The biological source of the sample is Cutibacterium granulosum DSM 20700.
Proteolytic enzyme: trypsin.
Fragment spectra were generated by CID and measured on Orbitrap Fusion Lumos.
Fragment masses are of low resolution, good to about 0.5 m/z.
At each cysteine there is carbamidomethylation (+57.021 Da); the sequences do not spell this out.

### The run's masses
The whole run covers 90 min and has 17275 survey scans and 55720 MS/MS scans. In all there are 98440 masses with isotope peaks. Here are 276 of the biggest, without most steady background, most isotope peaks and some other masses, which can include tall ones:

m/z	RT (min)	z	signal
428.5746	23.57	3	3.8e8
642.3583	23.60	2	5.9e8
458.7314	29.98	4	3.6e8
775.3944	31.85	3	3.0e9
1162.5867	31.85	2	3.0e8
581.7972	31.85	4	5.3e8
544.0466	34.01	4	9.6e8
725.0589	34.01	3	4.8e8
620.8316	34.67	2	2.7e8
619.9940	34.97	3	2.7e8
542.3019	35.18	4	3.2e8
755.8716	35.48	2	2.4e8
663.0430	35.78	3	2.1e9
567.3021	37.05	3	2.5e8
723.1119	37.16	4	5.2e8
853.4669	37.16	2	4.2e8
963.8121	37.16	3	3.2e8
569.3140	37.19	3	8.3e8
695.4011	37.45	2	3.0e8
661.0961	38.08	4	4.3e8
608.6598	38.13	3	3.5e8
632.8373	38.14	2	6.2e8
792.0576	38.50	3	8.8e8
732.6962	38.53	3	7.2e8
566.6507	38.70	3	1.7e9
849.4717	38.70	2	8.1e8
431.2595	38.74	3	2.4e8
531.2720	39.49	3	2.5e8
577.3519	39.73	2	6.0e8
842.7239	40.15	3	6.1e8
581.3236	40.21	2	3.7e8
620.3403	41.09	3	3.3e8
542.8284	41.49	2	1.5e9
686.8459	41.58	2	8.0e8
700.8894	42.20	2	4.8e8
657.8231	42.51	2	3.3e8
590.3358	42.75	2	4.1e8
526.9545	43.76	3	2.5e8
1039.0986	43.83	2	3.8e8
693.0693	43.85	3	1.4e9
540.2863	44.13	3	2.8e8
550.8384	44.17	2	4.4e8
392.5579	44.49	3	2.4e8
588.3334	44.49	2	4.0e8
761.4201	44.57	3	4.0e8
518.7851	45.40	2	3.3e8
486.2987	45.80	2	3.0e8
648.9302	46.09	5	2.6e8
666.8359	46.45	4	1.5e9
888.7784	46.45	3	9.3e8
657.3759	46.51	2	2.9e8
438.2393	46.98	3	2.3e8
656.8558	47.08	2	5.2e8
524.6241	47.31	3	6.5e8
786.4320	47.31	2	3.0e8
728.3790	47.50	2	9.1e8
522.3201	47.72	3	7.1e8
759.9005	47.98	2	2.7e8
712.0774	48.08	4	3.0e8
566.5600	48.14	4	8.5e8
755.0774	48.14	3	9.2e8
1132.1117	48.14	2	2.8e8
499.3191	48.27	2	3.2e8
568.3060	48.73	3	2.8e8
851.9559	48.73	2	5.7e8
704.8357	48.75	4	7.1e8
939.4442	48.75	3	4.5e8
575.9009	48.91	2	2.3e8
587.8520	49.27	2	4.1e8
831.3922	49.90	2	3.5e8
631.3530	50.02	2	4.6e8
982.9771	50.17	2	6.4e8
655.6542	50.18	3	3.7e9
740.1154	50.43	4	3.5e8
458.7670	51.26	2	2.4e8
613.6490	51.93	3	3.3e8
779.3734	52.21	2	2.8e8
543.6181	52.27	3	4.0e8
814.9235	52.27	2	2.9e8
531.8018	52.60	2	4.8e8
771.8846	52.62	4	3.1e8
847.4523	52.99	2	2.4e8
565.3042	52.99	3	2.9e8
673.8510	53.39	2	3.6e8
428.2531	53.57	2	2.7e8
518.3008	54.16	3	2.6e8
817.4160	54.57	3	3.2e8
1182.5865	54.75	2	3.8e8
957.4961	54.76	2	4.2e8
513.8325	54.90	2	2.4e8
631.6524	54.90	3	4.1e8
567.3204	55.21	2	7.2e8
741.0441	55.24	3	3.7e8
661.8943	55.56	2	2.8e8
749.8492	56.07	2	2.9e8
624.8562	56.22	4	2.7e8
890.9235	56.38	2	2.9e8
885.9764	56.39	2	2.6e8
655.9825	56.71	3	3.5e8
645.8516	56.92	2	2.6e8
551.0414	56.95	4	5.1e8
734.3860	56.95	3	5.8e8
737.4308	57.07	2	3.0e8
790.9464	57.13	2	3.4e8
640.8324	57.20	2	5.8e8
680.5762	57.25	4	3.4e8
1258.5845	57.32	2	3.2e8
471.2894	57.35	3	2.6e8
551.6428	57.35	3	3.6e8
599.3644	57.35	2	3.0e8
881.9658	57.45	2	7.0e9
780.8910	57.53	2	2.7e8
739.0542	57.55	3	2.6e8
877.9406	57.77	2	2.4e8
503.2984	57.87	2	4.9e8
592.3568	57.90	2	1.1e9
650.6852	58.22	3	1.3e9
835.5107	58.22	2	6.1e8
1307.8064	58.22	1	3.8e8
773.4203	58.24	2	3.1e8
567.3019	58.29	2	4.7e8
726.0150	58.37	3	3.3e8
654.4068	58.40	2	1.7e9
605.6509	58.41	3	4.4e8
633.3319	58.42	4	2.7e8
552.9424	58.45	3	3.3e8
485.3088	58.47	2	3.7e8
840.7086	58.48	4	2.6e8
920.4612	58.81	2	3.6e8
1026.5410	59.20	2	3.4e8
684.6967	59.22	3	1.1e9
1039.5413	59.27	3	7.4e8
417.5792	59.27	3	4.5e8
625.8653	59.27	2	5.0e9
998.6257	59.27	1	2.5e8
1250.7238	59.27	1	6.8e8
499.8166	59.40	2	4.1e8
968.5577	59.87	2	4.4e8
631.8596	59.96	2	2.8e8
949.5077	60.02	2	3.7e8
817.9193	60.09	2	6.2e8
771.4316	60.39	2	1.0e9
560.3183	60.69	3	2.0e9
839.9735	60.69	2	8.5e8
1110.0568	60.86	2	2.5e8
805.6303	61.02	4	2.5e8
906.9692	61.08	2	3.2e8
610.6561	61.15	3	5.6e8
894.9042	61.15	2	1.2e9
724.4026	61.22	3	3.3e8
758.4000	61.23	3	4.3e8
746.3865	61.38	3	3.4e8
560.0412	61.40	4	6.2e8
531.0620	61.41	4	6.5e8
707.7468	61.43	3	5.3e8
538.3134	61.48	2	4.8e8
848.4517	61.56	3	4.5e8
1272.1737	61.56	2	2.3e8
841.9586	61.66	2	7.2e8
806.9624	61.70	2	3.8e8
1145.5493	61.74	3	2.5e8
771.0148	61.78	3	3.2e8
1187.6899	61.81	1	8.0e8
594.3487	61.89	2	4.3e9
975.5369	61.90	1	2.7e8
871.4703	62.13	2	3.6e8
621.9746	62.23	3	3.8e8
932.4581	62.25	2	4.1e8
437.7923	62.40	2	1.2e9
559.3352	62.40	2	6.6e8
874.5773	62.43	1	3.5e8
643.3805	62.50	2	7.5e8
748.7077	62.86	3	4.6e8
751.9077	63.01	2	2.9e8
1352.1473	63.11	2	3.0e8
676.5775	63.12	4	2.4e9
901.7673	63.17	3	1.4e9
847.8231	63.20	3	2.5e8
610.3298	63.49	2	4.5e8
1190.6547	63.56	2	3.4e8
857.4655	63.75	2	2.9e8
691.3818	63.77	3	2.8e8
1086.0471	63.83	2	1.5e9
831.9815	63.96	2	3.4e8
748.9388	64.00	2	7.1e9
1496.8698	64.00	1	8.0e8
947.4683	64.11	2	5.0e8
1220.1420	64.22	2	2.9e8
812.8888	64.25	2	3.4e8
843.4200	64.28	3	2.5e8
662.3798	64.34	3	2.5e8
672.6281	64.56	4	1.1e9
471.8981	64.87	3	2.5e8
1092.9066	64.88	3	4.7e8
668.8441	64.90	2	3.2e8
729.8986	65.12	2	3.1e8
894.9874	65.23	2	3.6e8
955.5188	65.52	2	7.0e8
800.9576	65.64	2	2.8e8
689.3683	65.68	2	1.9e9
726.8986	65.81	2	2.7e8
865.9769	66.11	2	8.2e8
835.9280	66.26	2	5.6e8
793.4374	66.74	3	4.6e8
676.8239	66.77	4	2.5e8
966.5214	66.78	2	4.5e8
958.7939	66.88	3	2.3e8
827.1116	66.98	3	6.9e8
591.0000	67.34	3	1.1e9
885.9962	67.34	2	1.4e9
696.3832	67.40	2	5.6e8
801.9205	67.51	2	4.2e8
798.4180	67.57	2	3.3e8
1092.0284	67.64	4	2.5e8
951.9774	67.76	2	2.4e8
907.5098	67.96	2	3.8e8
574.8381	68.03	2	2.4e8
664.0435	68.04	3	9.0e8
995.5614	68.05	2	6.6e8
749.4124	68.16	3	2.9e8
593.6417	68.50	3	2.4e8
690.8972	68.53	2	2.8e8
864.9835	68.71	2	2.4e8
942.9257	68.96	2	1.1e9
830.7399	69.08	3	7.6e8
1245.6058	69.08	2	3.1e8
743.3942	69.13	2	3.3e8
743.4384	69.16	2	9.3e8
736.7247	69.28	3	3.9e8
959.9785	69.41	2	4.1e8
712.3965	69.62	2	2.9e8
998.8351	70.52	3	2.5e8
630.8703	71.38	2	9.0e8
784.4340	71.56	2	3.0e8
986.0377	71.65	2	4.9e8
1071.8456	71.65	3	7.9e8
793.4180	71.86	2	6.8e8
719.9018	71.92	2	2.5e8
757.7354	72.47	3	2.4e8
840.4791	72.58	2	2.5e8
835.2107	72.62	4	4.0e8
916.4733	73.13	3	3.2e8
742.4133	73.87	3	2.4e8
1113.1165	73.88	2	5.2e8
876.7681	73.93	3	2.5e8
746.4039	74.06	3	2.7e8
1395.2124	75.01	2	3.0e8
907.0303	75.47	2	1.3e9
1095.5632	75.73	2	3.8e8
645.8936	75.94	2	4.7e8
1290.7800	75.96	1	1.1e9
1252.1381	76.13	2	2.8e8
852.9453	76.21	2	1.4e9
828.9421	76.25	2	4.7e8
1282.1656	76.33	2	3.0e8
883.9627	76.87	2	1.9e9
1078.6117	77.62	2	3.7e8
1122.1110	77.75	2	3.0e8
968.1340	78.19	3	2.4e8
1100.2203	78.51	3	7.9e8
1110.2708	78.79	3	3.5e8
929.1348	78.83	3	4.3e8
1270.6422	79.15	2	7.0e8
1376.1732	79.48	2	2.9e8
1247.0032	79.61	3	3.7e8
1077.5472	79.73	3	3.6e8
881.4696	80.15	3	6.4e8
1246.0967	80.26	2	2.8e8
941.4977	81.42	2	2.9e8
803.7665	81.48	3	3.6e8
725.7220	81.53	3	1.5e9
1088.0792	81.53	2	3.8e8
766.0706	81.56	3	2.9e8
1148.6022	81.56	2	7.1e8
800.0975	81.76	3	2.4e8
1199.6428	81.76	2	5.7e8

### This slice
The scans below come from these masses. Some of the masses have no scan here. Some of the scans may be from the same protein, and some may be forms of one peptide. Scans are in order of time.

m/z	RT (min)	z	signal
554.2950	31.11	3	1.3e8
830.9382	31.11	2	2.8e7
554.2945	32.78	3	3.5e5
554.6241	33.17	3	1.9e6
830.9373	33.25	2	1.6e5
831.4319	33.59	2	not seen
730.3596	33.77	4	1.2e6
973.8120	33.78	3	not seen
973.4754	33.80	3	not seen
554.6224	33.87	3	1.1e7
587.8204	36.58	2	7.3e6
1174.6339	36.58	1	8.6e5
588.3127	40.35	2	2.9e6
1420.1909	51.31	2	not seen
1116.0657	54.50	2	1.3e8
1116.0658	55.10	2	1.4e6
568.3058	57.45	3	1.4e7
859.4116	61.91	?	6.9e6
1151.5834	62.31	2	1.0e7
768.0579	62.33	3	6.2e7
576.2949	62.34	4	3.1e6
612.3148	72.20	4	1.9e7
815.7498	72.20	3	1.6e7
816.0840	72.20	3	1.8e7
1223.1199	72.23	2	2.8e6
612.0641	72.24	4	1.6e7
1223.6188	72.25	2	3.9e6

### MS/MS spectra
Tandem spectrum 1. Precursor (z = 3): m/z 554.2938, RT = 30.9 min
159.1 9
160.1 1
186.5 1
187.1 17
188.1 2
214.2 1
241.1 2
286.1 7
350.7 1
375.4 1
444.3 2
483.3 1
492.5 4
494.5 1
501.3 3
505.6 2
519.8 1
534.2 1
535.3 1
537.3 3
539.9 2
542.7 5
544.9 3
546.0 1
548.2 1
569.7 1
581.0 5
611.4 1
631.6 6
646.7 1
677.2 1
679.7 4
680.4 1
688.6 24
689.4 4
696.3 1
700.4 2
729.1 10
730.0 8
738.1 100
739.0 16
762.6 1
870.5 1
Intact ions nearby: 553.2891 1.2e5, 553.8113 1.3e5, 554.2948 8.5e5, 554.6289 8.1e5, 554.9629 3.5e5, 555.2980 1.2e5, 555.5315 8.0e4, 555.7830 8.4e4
Top hit: SVVNTSYQGNIHLTK [90%]
Source protein: Uncharacterized protein (L860_00850, A0A9X5LUT5)
Annotated peaks:
a2 159.1
b2 187.1
b3 286.1
y13 3+ 492.5
b5 501.3
y9 2+ 537.3
y10 2+ 581.0
y11 2+ 631.6
y12 2+ 688.6
y13-H2O 2+ 729.1
y13 2+ 738.1

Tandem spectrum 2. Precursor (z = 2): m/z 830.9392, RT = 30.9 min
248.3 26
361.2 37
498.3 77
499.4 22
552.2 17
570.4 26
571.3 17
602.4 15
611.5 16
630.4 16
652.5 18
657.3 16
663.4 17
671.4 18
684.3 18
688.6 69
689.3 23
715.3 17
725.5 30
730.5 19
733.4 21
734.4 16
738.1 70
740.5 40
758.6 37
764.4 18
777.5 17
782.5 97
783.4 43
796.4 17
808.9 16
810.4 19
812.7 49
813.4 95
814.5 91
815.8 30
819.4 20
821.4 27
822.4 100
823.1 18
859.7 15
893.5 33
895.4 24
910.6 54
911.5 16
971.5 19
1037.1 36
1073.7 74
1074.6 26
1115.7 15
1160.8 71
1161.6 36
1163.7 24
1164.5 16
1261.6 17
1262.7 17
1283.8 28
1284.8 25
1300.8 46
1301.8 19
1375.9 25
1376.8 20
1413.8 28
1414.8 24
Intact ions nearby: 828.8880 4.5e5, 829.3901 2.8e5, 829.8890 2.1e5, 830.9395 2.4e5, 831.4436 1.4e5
Top hit: SVVNTSYQGNIHLTK [99%]
Source protein: Uncharacterized protein (L860_00850, A0A9X5LUT5)
Annotated peaks:
y2 248.3
y3 361.2
y4 498.3
y4 isotope 499.4
b6-H2O 570.4
y5 611.5
y12 2+ 688.6
y6 725.5
b7-H2O 733.4
y13 2+ 738.1
y7 782.5
y7 isotope 783.4
parent-H2O 2+ 822.4
y8 910.6
y8 isotope 911.5
y9 1073.7
y9 isotope 1074.6
y10 1160.8
y10 isotope 1161.6
b11 1163.7
y11 1261.6
y11 isotope 1262.7
b12 1300.8
b12 isotope 1301.8
y12 1375.9
y12 isotope 1376.8
b13 1413.8
b13 isotope 1414.8

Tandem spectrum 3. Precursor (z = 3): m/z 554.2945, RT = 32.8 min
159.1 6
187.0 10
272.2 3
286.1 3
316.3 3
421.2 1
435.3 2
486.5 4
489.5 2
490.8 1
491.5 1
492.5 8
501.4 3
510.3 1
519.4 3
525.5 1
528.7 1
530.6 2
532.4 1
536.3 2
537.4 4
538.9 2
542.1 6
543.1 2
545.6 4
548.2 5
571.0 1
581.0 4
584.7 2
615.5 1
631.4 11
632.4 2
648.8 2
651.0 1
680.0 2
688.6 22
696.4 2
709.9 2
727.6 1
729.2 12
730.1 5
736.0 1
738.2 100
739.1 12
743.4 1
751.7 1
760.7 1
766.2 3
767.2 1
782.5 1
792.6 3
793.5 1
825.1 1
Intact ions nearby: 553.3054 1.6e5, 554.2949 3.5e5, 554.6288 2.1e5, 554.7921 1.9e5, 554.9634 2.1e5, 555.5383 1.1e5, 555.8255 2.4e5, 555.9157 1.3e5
The same precursor as scan 1, but 2 min later. Shared peaks include that scan's b2, b3, b5, y9 2+, y10 2+, y11 2+, y12 2+ and y13 2+.
Top hit: SVVNTSYQGNIHLTK [99%]
Source protein: Uncharacterized protein (L860_00850, A0A9X5LUT5)
Annotated peaks:
a2 159.1
b2 187.0
b3 286.1
b5 501.4
y9 2+ 537.4
y10 2+ 581.0
y11 2+ 631.4
y12 2+ 688.6
y13-H2O 2+ or y13-NH3 2+ 729.2
y13 2+ 738.2

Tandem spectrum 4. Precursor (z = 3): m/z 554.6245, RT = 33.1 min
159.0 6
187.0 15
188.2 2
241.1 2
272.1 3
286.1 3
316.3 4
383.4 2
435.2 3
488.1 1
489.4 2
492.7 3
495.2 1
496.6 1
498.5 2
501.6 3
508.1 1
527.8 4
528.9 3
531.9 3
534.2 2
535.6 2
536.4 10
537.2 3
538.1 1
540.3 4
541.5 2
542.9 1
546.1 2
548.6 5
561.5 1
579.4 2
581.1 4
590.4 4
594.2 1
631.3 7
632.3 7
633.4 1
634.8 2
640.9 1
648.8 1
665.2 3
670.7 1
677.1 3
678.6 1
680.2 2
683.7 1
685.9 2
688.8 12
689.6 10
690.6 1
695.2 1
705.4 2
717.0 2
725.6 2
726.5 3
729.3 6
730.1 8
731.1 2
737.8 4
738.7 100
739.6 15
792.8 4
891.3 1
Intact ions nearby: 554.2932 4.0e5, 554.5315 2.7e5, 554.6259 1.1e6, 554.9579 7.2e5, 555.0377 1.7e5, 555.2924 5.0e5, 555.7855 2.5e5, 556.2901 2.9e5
Relative to scan 3, the neutral mass is about 0.99 Da heavier. Recurring here: that scan's b2, b3, y10 2+, y11 2+, y12 2+ and y13 2+.
Top hit: SVVN(deam)TSYQGNIHLTK [75%] / SVVNTSYQGN(deam)IHLTK [10%] / SVVNTSYQ(deam)GNIHLTK [5%]
Source protein: Uncharacterized protein (L860_00850, A0A9X5LUT5)
Annotated peaks (best match):
a2 159.0
b2 187.0
b3 286.1
y10 2+ 581.1
y11 2+ 631.3
y12 2+ 688.8
y13 2+ 738.7

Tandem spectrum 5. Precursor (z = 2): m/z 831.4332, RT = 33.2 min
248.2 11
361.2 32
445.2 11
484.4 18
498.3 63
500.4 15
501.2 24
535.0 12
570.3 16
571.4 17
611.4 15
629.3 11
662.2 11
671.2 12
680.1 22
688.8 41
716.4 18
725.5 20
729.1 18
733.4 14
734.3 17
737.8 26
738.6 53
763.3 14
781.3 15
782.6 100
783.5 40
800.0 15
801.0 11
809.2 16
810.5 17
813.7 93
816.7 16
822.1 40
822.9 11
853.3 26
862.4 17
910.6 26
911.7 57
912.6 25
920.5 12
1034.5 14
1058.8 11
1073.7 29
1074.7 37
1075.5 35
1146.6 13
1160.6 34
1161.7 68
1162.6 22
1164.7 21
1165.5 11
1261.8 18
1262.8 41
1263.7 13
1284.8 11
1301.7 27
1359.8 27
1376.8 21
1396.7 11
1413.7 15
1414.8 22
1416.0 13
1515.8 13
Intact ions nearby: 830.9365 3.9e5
Relative to scan 2, the neutral mass is about 0.99 Da heavier. The peaks in common include that scan's y2, y3, y4, y5, y6, y7, y12 2+ and y13 2+.
Top hit: SVVNTSYQ(deam)GNIHLTK [85%] / SVVNTSYQGN(deam)IHLTK [10%]
Source protein: Uncharacterized protein (L860_00850, A0A9X5LUT5)
Annotated peaks (best match):
y2 248.2
y3 361.2
b5-NH3 484.4
y4 498.3
b5 501.2
b6-H2O 570.3
b6-NH3 571.4
y5 611.4
y12 2+ 688.8
y6 725.5
b7-H2O 733.4
y13 2+ 738.6
y7 782.6
y7 isotope 783.5
parent-H2O 2+ 822.1
y8 911.7
y8 isotope 912.6
b9-NH3 920.5
b10-NH3 1034.5
y9 1074.7
b11-H2O 1146.6
y10 1161.7
y10 isotope 1162.6
b11 1164.7
b11 isotope 1165.5
y11 1262.8
y11 isotope 1263.7
b12 1301.7
y12-NH3 1359.8
y12 1376.8
b13-H2O 1396.7
b13 1414.8
b13 isotope 1416.0
b14 1515.8

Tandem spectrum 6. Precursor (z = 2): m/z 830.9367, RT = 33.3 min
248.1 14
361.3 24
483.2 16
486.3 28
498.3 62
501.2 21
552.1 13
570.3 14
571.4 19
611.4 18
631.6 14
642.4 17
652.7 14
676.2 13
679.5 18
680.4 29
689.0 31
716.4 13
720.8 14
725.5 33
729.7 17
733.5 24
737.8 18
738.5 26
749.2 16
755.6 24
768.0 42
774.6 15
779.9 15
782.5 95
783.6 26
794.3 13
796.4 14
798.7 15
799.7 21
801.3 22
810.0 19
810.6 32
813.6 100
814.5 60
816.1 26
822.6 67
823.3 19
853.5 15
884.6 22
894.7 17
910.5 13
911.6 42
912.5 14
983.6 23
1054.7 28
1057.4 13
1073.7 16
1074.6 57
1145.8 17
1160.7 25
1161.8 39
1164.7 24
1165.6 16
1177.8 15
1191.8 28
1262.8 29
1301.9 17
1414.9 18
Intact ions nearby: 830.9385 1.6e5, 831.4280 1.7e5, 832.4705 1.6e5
The same precursor as scan 2, but 2 min later. Shared peaks include that scan's y3, y4, y5, y6, y7, y8, y9 and y10.
Top hit: SVVNTSYQGNIHLTK [99%]
Source protein: Uncharacterized protein (L860_00850, A0A9X5LUT5)
Annotated peaks:
y2 248.1
y3 361.3
y4 498.3
b5 501.2
b6-H2O 570.3
b6-NH3 571.4
y5 611.4
y11 2+ 631.6
y6 725.5
b7-H2O 733.5
y7 782.5
y7 isotope 783.6
y8 910.5
y9 1073.7
y10 1160.7

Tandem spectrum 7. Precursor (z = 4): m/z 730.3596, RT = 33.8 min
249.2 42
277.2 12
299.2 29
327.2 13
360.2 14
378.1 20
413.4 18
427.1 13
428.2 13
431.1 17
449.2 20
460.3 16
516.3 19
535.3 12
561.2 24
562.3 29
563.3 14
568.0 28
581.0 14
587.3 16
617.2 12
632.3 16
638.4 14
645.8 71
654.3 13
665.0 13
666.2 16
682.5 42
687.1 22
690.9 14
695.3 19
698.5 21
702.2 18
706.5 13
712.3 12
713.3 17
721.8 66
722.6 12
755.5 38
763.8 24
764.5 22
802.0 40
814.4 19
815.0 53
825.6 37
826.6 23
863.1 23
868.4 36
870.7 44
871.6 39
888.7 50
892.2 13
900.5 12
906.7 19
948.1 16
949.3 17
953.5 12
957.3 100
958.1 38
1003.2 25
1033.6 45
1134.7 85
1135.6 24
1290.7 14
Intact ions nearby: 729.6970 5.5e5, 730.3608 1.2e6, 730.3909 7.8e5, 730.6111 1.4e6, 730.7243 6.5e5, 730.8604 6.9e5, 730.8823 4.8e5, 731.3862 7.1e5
Top hit: ASSAQAADPDSEKSVVNTSYQGNIHLTK [90%]
Source protein: Uncharacterized protein (L860_00850, A0A9X5LUT5)
Annotated peaks:
b4-H2O 299.2
b5-H2O 427.1
b6 516.3
y10 2+ 581.0
b7 587.3
b8 702.2
y7-H2O 764.5
y22 3+ 802.0
y23 3+ 825.6
y24 3+ 868.4
y18 2+ 1003.2

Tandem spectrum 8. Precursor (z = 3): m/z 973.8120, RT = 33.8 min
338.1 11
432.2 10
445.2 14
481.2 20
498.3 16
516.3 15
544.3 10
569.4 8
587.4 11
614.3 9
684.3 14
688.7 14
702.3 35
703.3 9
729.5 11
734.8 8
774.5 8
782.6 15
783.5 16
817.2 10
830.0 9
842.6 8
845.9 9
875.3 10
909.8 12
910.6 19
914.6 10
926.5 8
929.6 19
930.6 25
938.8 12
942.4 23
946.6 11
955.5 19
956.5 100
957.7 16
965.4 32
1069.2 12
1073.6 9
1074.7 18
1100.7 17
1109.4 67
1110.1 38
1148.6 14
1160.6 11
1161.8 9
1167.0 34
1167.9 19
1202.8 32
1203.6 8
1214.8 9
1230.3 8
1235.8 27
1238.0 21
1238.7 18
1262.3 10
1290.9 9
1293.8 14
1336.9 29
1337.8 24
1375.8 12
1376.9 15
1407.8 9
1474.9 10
Top hit: ASSAQAADPDSEKSVVN(deam)TSYQGNIHLTK [40%] / ASSAQAADPDSEKSVVNTSYQGNIHLTK selected as M+1 [15%] / something else [45%]
Source protein: Uncharacterized protein (L860_00850, A0A9X5LUT5), if the peptide is right
Annotated peaks (best match):
b5 445.2
y4-NH3 481.2
y4 498.3
b6 516.3
b7-H2O 569.4
b7 587.4
b8-H2O 684.3
b8 702.3
b8 isotope 703.3
y7 782.6
b17 2+ 830.0
y8 910.6
b10 914.6
y9 1073.6
y20 2+ 1109.4
y10 1160.6
y21 2+ 1167.0
y22 2+ 1202.8
b26 2+ 1336.9
y12 1376.9

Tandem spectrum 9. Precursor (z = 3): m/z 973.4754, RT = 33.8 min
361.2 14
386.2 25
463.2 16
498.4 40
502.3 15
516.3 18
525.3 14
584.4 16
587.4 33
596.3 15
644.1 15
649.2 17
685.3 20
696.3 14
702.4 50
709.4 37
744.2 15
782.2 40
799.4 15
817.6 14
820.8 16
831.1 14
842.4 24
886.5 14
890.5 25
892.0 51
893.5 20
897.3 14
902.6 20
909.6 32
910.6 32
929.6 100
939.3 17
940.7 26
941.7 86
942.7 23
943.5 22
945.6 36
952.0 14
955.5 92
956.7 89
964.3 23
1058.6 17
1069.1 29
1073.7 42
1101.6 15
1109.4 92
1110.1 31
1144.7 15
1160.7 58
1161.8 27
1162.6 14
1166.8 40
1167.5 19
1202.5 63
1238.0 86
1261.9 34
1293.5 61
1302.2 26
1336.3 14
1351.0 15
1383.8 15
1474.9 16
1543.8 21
Same neutral mass as scan 7, at another charge and at about the same time. Shared peaks include scan 7's b6, b7 and b8.
Top hit: ASSAQAADPDSEKSVVNTSYQGNIHLTK [99%]
Source protein: Uncharacterized protein (L860_00850, A0A9X5LUT5)
Annotated peaks:
y3 361.2
y4 498.4
b6 516.3
b7 587.4
b8-NH3 685.3
b8 702.4
b9 799.4
y15 2+ 831.1
y25 3+ 892.0
y8-NH3 893.5
b10-NH3 897.3
y8 910.6
b21 2+ 1069.1
y9 1073.7
y20 2+ 1109.4
y10 1160.7
y10 isotope 1161.8
y21 2+ 1166.8
y22 2+ 1202.5
y23 2+ 1238.0
b26 2+ 1336.3
y13 1474.9
b16 1543.8

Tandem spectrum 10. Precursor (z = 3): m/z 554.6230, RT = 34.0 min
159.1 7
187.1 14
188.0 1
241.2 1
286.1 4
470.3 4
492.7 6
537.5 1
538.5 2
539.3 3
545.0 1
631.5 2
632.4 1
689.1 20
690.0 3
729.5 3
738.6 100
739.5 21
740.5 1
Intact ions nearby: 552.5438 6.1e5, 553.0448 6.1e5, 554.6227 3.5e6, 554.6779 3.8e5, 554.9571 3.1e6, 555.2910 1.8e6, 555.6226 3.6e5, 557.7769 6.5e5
Top hit: SVVN(deam)TSYQGNIHLTK [45%] / SVVNTSYQGN(deam)IHLTK [25%] / SVVNTSYQ(deam)GNIHLTK [15%] / something else [15%]
Source protein: Uncharacterized protein (L860_00850, A0A9X5LUT5)
Annotated peaks (best match):
a2 159.1
b2 187.1
b3 286.1
y13 3+ 492.7
y12 2+ 689.1
y13-H2O 2+ 729.5
y13 2+ 738.6

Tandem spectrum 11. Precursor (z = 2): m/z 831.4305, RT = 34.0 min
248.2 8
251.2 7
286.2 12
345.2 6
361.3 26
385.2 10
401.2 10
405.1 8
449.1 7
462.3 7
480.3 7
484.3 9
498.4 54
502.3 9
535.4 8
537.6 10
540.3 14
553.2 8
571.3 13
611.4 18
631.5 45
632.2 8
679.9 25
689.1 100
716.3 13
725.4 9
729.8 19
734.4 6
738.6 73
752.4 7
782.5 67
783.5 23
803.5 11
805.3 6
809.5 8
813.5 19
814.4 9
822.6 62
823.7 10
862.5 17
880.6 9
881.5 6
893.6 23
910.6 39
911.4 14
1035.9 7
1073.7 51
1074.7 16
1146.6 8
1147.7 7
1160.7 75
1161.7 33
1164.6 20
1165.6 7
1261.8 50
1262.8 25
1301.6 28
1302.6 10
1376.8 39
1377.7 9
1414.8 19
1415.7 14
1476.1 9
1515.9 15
Same precursor as scan 5. A modification may sit on another residue here, which would move the fragments between the two sites. Shared peaks include that scan's y3, y4, y5, y6, y7, y12, y12 2+ and y13 2+.
Top hit: SVVN(deam)TSYQGNIHLTK [99%]
Source protein: Uncharacterized protein (L860_00850, A0A9X5LUT5)
Annotated peaks:
y2 248.2
b3 286.2
y3 361.3
b4 401.2
y4-H2O 480.3
b5-H2O 484.3
y4 498.4
b5 502.3
y9 2+ 537.6
b6-H2O 571.3
y5 611.4
y11 2+ 631.5
y12-H2O 2+ 679.9
y12 2+ 689.1
y6 725.4
b7-H2O 734.4
y13 2+ 738.6
b7 752.4
y7 782.5
y7 isotope 783.5
parent-H2O 2+ 822.6
b8-H2O 862.5
b8 880.6
b8 isotope 881.5
y8-NH3 893.6
y8 910.6
y8 isotope 911.4
y9 1073.7
y9 isotope 1074.7
b11-H2O 1146.6
y10 1160.7
y10 isotope 1161.7
b11 1164.6
b11 isotope 1165.6
y11 1261.8
y11 isotope 1262.8
b12 1301.6
b12 isotope 1302.6
y12 1376.8
y12 isotope 1377.7
b13 1414.8
b13 isotope 1415.7
b14 1515.9

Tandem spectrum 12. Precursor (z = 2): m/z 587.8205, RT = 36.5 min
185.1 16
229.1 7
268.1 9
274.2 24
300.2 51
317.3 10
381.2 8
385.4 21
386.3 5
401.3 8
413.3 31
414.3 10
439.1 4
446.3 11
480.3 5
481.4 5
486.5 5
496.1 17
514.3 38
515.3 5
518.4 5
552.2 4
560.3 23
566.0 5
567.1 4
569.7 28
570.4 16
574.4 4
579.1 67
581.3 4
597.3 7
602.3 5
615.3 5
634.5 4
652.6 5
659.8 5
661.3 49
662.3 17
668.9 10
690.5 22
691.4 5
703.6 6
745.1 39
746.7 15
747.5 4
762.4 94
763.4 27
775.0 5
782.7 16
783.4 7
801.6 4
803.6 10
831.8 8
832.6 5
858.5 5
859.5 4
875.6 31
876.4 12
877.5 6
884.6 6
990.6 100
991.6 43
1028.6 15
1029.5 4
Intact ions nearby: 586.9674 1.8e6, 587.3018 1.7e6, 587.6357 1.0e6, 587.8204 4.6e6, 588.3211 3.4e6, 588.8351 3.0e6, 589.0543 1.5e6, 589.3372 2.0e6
Top hit: AIDLTTNEGLK [99%]
Source protein: Uncharacterized protein (L860_00850, A0A9X5LUT5)
Annotated peaks:
b2 185.1
b3 300.2
y3 317.3
a4 385.4
b4 413.3
b4 isotope 414.3
y4 446.3
y9 2+ 496.1
b5 514.3
b5 isotope 515.3
y5 560.3
parent-H2O 2+ 579.1
b6-H2O 597.3
b6 615.3
y6 661.3
y6 isotope 662.3
y7 762.4
y7 isotope 763.4
y8 875.6
y8 isotope 876.4
y9 990.6
y9 isotope 991.6
b10 1028.6
b10 isotope 1029.5

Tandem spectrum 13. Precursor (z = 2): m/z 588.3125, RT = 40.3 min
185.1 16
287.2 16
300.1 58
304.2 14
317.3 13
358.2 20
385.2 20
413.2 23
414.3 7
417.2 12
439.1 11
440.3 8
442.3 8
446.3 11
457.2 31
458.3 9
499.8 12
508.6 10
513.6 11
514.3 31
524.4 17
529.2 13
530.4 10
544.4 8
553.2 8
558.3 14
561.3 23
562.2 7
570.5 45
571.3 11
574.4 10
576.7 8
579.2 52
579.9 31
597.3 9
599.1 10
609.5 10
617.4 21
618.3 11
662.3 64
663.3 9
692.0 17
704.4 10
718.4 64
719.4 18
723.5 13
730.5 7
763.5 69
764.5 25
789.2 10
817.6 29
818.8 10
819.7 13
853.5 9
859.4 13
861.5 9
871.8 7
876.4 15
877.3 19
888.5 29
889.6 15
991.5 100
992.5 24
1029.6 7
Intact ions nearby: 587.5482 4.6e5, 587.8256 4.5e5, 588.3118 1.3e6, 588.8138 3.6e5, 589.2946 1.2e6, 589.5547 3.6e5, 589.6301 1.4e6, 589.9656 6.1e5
Compared with scan 12, the neutral mass is about 0.98 Da heavier. Shared peaks include that scan's b2, b3, b4, b5, y3 and y4.
Top hit: AIDLTTN(deam)EGLK [99%]
Source protein: Uncharacterized protein (L860_00850, A0A9X5LUT5)
Annotated peaks:
b2 185.1
b3 300.1
y3 317.3
a4 385.2
b4 413.2
b4 isotope 414.3
y4 446.3
b5 514.3
y5 561.3
y5 isotope 562.2
parent-H2O 2+ 579.2
b6-H2O 597.3
y6 662.3
y6 isotope 663.3
b7 730.5
y7 763.5
y7 isotope 764.5
b8 859.4
y8 876.4
y9 991.5
y9 isotope 992.5
b10 1029.6

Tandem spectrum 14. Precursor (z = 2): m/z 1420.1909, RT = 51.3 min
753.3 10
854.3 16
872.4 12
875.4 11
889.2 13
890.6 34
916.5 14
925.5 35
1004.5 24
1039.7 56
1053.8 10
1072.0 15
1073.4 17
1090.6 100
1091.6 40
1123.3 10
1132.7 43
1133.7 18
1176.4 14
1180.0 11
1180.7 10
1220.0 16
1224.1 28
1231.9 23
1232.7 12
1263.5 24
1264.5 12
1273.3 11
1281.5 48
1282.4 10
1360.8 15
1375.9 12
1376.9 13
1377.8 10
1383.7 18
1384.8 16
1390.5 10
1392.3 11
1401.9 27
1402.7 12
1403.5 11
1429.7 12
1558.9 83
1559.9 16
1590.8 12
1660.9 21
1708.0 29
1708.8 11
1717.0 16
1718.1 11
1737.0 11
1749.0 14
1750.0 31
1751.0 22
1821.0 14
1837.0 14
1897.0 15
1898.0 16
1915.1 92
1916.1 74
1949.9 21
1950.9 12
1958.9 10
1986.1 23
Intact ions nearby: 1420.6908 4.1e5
Top hit: YDDSKGSTAPTGTPTEVGANPVEGITFK [99%]
Source protein: Uncharacterized protein (L860_00850, A0A9X5LUT5)
Annotated peaks:
b7 753.3
y8 890.6
b9 925.5
b10-H2O 1004.5
y11 1132.7
y11 isotope 1133.7
b12 1180.7
y12 1231.9
y12 isotope 1232.7
b13 or y26 2+ 1281.5
y13 1360.8
y15 1558.9
y15 isotope 1559.9
b16-H2O 1590.8
b17 1708.0
b17 isotope 1708.8
y17 1717.0
y17 isotope 1718.1
y19-H2O 1897.0
y19 1915.1
y19 isotope 1916.1
b20 1949.9
b20 isotope 1950.9
y20 1986.1

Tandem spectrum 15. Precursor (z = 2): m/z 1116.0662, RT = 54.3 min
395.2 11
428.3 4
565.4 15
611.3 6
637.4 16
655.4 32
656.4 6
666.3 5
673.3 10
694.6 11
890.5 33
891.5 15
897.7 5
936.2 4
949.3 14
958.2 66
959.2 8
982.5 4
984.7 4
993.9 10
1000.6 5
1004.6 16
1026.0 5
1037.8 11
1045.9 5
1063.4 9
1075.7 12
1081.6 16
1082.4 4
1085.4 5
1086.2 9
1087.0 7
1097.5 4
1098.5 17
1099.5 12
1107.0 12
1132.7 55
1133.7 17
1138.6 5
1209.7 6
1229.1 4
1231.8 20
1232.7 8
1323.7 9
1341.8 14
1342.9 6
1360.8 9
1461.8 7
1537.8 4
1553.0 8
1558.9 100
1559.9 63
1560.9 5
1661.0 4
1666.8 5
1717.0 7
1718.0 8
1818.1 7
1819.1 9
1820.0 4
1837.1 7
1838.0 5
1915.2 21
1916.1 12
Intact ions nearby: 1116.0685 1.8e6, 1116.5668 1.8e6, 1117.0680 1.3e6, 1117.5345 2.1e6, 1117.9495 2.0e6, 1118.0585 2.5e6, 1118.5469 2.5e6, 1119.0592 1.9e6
Compared with scan 14, the neutral mass is about 608.25 Da lighter. Shared peaks include scan 14's y8, y11, y12, y13, y15, y17 and y19. Shifted by that mass: scan 14's b20 to 1341.8 (b15 here).
Top hit: GSTAPTGTPTEVGANPVEGITFK [99%]
Source protein: Uncharacterized protein (L860_00850, A0A9X5LUT5)
Annotated peaks:
y3 395.2
y5 565.4
b8-H2O 655.4
b8-H2O isotope 656.4
b8 673.3
y6 694.6
y8 890.5
y8 isotope 891.5
y19-H2O 2+ 949.3
y19 2+ 958.2
b11-H2O 982.5
y20-H2O 2+ 984.7
y20 2+ 993.9
b11 1000.6
y9 1004.6
y10 1075.7
b12-H2O 1081.6
parent-H2O 2+ 1107.0
y11 1132.7
y11 isotope 1133.7
b13-H2O 1138.6
b14-H2O 1209.7
y12 1231.8
y12 isotope 1232.7
b15-H2O 1323.7
b15 1341.8
y13 1360.8
y14 1461.8
b17 1537.8
y15 1558.9
y15 isotope 1559.9
b18 1666.8
y17 1717.0
y17 isotope 1718.0
y18 1818.1
y18 isotope 1819.1
b20 1837.1
b20 isotope 1838.0
y19 1915.2
y19 isotope 1916.1

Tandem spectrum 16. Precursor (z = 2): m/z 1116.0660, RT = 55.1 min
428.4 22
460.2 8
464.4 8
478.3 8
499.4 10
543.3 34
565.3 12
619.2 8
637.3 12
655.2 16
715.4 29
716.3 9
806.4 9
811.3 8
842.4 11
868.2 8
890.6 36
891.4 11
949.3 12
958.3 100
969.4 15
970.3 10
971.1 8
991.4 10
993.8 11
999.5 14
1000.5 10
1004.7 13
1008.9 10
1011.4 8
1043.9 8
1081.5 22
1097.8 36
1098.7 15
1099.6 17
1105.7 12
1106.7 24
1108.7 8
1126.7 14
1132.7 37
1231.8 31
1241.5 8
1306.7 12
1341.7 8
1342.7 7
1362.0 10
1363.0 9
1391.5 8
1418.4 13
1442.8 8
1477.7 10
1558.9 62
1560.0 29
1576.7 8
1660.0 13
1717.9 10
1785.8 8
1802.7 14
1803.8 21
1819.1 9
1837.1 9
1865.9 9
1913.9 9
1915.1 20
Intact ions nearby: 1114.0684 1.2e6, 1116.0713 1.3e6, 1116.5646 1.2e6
Same precursor as scan 15. Recurring here: scan 15's y8, y9, y11, y12, y15, y19, y19 2+ and y20 2+.
Top hit: GSTAPTGTPTEVGANPVEGITFK [99%]
Source protein: Uncharacterized protein (L860_00850, A0A9X5LUT5)
Annotated peaks:
y8 890.6
y19 2+ 958.3
y20 2+ 993.8
y9 1004.7
b12 1099.6
y11 1132.7
y12 1231.8
b15 1341.7
b15 isotope 1342.7
y15 1558.9
y15 isotope 1560.0
y16 1660.0
b20-H2O 1819.1
b20 1837.1
y19 1915.1

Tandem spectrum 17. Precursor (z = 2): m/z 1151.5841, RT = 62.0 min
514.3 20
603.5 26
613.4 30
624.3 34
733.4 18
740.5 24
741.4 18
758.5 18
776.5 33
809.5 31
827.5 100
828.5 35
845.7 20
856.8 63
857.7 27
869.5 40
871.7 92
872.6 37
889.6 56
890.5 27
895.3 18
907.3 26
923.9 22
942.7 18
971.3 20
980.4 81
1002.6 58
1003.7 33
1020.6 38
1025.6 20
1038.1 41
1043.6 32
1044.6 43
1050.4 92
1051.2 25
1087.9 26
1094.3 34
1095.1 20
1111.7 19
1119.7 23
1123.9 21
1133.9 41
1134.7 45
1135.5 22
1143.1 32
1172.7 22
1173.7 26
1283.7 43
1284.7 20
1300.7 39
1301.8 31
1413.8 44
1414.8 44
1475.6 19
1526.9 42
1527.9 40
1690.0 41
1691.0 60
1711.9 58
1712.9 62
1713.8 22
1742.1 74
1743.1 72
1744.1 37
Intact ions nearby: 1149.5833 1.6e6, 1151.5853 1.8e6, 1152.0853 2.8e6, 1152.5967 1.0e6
Top hit: DLDLGVYLLQETDSHGKVDGK [99%]
Source protein: Uncharacterized protein (L860_00850, A0A9X5LUT5)
Annotated peaks:
b5 514.3
y6 603.5
b6 613.4
y7 740.5
b7-H2O 758.5
b7 776.5
y8 827.5
y8 isotope 828.5
y15 2+ 845.7
b8 889.6
b8 isotope 890.5
y16 2+ 895.3
y9 942.7
y18-H2O 2+ 971.3
y18 2+ 980.4
b9 1002.6
b9 isotope 1003.7
y10-H2O 1025.6
y10 1043.6
b19 2+ 1050.4
y20 2+ 1094.3
y11 1172.7
y12 1300.7
y12 isotope 1301.8
y13 1413.8
y13 isotope 1414.8
y14 1526.9
y14 isotope 1527.9
y15 1690.0

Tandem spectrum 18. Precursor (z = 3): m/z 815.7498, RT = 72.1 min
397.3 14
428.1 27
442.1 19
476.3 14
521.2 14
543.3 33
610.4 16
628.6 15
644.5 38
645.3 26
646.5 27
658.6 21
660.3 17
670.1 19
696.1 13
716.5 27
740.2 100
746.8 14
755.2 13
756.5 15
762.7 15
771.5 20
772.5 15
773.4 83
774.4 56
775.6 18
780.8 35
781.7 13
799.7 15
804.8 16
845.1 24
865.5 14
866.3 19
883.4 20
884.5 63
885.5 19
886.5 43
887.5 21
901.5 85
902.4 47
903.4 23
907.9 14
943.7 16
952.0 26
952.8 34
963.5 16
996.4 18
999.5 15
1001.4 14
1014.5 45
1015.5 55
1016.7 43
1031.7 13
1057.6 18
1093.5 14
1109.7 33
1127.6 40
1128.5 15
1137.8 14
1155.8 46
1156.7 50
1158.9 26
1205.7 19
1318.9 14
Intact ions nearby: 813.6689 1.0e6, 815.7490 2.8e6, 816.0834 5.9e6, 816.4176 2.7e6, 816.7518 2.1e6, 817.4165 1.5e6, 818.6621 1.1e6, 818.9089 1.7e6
Top hit: IDWKDLDLGVYLLQETDSHGK [99%]
Source protein: Uncharacterized protein (L860_00850, A0A9X5LUT5)
Annotated peaks:
b3-H2O 397.3
y4 428.1
y5 or b4 543.3
y6 644.5
b12 2+ 716.5
b6 771.5
y7 773.4
y14 2+ 780.8
y8-NH3 884.5
y8-NH3 isotope 885.5
b7 886.5
b7 isotope 887.5
y8 901.5
y8 isotope 902.4
y17 2+ or b16 2+ 952.0
b8 999.5
y9 1014.5
y10 1127.6
y10 isotope 1128.5
b10 1155.8
b11 1318.9

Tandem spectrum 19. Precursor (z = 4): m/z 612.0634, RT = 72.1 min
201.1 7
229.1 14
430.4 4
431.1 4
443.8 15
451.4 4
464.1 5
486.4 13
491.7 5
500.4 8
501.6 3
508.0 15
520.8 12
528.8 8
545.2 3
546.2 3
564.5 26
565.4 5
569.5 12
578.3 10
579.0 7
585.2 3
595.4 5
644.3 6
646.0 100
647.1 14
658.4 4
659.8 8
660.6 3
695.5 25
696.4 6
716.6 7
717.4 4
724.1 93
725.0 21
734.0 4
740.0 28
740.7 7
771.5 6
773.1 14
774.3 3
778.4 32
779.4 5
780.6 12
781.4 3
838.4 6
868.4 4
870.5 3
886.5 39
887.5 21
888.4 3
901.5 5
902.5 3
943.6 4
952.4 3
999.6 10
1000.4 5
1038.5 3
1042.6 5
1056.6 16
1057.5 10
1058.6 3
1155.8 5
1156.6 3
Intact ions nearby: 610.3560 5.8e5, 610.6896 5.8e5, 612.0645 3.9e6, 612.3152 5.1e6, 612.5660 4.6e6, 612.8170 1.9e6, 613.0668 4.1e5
The same neutral mass as scan 18, at another charge and at about the same time. The peaks in common include that scan's b6, b7, b8, b10, b12 2+, y6 and y14 2+.
Top hit: IDWKDLDLGVYLLQETDSHGK [99%]
Source protein: Uncharacterized protein (L860_00850, A0A9X5LUT5)
Annotated peaks:
b2 229.1
b7 2+ 443.8
b8 2+ 500.4
y9 2+ 508.0
y14 3+ 520.8
b9 2+ 528.8
y10 2+ 564.5
b10-H2O 2+ 569.5
b10 2+ 578.3
y6 644.3
y11 2+ 646.0
b5 658.4
y12 2+ 695.5
b12 2+ 716.6
y13 2+ 724.1
y19 3+ 740.0
b6 771.5
b13 2+ 773.1
y20 3+ 778.4
y14 2+ 780.6
b7-H2O 868.4
b7 886.5
b7 isotope 887.5
b8 999.6
b8 isotope 1000.4
b9-H2O 1038.5
b9 1056.6
b9 isotope 1057.5
b10 1155.8
b10 isotope 1156.6

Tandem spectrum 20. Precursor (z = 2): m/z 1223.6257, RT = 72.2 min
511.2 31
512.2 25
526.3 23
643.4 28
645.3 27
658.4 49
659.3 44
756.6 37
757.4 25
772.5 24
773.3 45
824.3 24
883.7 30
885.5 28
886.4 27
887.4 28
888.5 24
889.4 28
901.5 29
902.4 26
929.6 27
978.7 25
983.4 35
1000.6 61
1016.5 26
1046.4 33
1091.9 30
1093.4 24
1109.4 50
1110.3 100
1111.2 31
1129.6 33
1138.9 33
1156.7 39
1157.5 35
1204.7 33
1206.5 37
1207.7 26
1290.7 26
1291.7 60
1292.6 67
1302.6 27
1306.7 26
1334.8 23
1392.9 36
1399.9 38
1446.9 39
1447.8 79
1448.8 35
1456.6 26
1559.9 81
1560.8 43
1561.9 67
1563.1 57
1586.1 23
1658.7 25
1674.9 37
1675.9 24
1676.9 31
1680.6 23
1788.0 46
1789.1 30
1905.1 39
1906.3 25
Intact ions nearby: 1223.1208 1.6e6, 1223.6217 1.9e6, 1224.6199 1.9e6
Top hit: IDWKDLDLGVYLLQETDSHGK selected as M+1 [85%] / IDWKDLDLGVYLLQ(deam)ETDSHGK [5%]
Source protein: Uncharacterized protein (L860_00850, A0A9X5LUT5)
Annotated peaks (best match):
b4-NH3 or y5-NH3 526.3
b5 658.4
y7 773.3
y16-H2O 2+ 885.5
b7 886.4
y8 901.5
y19 2+ 1109.4
y11 1290.7
y13 1446.9
y14 1559.9
y14 isotope 1560.8
y15 1674.9
y15 isotope 1675.9
y16 1788.0
y16 isotope 1789.1

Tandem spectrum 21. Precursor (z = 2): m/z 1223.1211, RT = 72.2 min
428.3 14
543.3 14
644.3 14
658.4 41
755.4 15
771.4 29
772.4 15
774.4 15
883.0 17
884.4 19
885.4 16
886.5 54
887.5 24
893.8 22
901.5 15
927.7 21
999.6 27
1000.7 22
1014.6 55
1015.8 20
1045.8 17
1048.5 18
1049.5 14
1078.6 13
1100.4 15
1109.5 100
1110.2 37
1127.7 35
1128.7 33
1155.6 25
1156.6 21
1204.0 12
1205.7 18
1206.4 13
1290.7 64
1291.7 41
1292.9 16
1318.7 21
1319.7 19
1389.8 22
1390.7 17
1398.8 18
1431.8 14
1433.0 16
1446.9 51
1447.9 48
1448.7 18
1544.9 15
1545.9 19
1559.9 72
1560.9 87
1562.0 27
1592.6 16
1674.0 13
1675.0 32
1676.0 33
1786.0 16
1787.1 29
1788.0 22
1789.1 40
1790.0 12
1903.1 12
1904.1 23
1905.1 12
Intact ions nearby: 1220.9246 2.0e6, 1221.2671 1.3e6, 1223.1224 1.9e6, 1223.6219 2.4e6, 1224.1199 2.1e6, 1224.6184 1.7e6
Same neutral mass as scan 18, at another charge and at about the same time. Recurring here: that scan's b8, b10, b11, y4, y6, y8, y9 and y10.
Top hit: IDWKDLDLGVYLLQETDSHGK [98%]
Source protein: Uncharacterized protein (L860_00850, A0A9X5LUT5)
Annotated peaks:
y4 428.3
y5 or b4 543.3
y6 644.3
b5 658.4
y7-H2O 755.4
b6 771.4
b6 isotope 772.4
y8-NH3 884.4
b7 886.5
b7 isotope 887.5
y8 901.5
b8 999.6
y9 1014.6
y19 2+ 1109.5
y10 1127.7
b10 1155.6
b10 isotope 1156.6
y11 1290.7
y11 isotope 1291.7
b11 1318.7
b11 isotope 1319.7
y12 1389.8
y12 isotope 1390.7
b12 1431.8
y13 1446.9
y13 isotope 1447.9
b13 1544.9
y14 1559.9
y14 isotope 1560.9
y15 1675.0
y15 isotope 1676.0
y16 1788.0
b16 or y17 1903.1

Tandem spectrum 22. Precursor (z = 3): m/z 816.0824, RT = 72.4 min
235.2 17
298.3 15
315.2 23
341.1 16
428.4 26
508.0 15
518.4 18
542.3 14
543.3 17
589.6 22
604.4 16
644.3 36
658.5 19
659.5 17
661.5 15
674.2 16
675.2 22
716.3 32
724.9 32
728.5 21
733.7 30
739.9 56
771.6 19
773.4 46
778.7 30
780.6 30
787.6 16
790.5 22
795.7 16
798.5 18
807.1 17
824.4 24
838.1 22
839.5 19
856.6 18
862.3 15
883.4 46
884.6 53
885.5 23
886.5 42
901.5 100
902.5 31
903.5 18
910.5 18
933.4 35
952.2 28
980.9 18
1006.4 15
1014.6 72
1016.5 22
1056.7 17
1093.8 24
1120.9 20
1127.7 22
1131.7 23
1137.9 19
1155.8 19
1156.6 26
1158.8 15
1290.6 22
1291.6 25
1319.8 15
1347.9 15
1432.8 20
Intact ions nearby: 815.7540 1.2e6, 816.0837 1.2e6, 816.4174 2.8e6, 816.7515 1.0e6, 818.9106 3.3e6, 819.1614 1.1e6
Top hit: IDWKDLDLGVYLLQETDSHGK selected as M+1 [99%]
Source protein: Uncharacterized protein (L860_00850, A0A9X5LUT5)
Annotated peaks:
y3 341.1
y4 428.4
y9 2+ 508.0
y5 or b4 543.3
y6 644.3
b5 658.5
b12 2+ 716.3
y19 3+ 739.9
b6 or y14-H2O 2+ 771.6
y7 773.4
y14 2+ 780.6
y15 2+ 838.1
b7 886.5
y8 901.5
y8 isotope 902.5
y17 2+ or b16 2+ 952.2
y9 1014.6
y18 2+ 1016.5
b9 1056.7
y10 1127.7
b10 1155.8
y11 1290.6

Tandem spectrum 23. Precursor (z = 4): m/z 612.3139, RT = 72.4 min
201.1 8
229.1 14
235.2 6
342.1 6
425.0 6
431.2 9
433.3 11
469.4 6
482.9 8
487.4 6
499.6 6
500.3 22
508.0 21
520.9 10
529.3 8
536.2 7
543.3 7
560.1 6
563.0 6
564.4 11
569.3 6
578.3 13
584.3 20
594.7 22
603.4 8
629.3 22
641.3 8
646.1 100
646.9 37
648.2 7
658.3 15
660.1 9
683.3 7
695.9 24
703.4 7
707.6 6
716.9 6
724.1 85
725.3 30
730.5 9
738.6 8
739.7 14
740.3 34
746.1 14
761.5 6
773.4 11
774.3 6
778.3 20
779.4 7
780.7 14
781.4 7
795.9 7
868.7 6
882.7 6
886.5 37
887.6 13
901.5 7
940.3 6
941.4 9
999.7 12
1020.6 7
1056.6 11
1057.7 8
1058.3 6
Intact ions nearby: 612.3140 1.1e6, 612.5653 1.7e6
Top hit: IDWKDLDLGVYLLQETDSHGK selected as M+1 [98%]
Source protein: Uncharacterized protein (L860_00850, A0A9X5LUT5)
Annotated peaks:
a2 201.1
b2 229.1
y11 3+ 431.2
b8 2+ 500.3
y9 2+ 508.0
y14 3+ 520.9
y10 2+ 564.4
b10 2+ 578.3
y11 2+ 646.1
b5 658.3
b11 2+ 660.1
y13 2+ 724.1
y7 773.4
y7 isotope 774.3
y20 3+ 778.3
y14 2+ 780.7
b7 886.5
b7 isotope 887.6
b8 999.7
b9 1056.6
b9 isotope 1057.7

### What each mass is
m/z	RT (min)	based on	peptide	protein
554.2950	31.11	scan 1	SVVNTSYQGNIHLTK	Uncharacterized protein (A0A9X5LUT5)
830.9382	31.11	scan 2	SVVNTSYQGNIHLTK	Uncharacterized protein (A0A9X5LUT5)
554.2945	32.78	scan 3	SVVNTSYQGNIHLTK	Uncharacterized protein (A0A9X5LUT5)
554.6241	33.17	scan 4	SVVN(deam)TSYQGNIHLTK (site uncertain)	Uncharacterized protein (A0A9X5LUT5)
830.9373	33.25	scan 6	SVVNTSYQGNIHLTK	Uncharacterized protein (A0A9X5LUT5)
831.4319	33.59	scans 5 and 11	SVVN(deam)TSYQGNIHLTK	Uncharacterized protein (A0A9X5LUT5)
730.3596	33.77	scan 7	ASSAQAADPDSEKSVVNTSYQGNIHLTK	Uncharacterized protein (A0A9X5LUT5)
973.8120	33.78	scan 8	ASSAQAADPDSEKSVVN(deam)TSYQGNIHLTK (only a guess)	Uncharacterized protein (A0A9X5LUT5), if the peptide is right
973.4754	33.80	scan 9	ASSAQAADPDSEKSVVNTSYQGNIHLTK	Uncharacterized protein (A0A9X5LUT5)
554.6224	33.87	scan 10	SVVN(deam)TSYQGNIHLTK (site uncertain)	Uncharacterized protein (A0A9X5LUT5)
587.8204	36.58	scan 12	AIDLTTNEGLK	Uncharacterized protein (A0A9X5LUT5)
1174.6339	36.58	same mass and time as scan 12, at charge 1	AIDLTTNEGLK	Uncharacterized protein (A0A9X5LUT5)
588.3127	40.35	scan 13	AIDLTTN(deam)EGLK	Uncharacterized protein (A0A9X5LUT5)
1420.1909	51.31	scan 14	YDDSKGSTAPTGTPTEVGANPVEGITFK	Uncharacterized protein (A0A9X5LUT5)
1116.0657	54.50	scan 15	GSTAPTGTPTEVGANPVEGITFK	Uncharacterized protein (A0A9X5LUT5)
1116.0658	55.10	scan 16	GSTAPTGTPTEVGANPVEGITFK	Uncharacterized protein (A0A9X5LUT5)
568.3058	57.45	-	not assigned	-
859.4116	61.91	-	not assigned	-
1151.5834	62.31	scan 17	DLDLGVYLLQETDSHGKVDGK	Uncharacterized protein (A0A9X5LUT5)
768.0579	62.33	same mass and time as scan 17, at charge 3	DLDLGVYLLQETDSHGKVDGK	Uncharacterized protein (A0A9X5LUT5)
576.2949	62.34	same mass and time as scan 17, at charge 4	DLDLGVYLLQETDSHGKVDGK	Uncharacterized protein (A0A9X5LUT5)
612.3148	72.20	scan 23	IDWKDLDLGVYLLQETDSHGK selected as M+1	Uncharacterized protein (A0A9X5LUT5)
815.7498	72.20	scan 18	IDWKDLDLGVYLLQETDSHGK	Uncharacterized protein (A0A9X5LUT5)
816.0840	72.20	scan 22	IDWKDLDLGVYLLQETDSHGK selected as M+1	Uncharacterized protein (A0A9X5LUT5)
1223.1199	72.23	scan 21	IDWKDLDLGVYLLQETDSHGK	Uncharacterized protein (A0A9X5LUT5)
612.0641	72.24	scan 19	IDWKDLDLGVYLLQETDSHGK	Uncharacterized protein (A0A9X5LUT5)
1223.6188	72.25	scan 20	IDWKDLDLGVYLLQETDSHGK selected as M+1	Uncharacterized protein (A0A9X5LUT5)

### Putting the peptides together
- Scans 1, 2, 3, 4, 5, 6, 7, 9, 10, 11, 12, 13, 14, 15, 16, 17, 18, 19, 20, 21, 22 and 23: 7 peptides of Uncharacterized protein (L860_00850, A0A9X5LUT5). These scans cover residues 20-75, 87-97 and 130-154 of its 552 residues. Scan 8 may belong here too.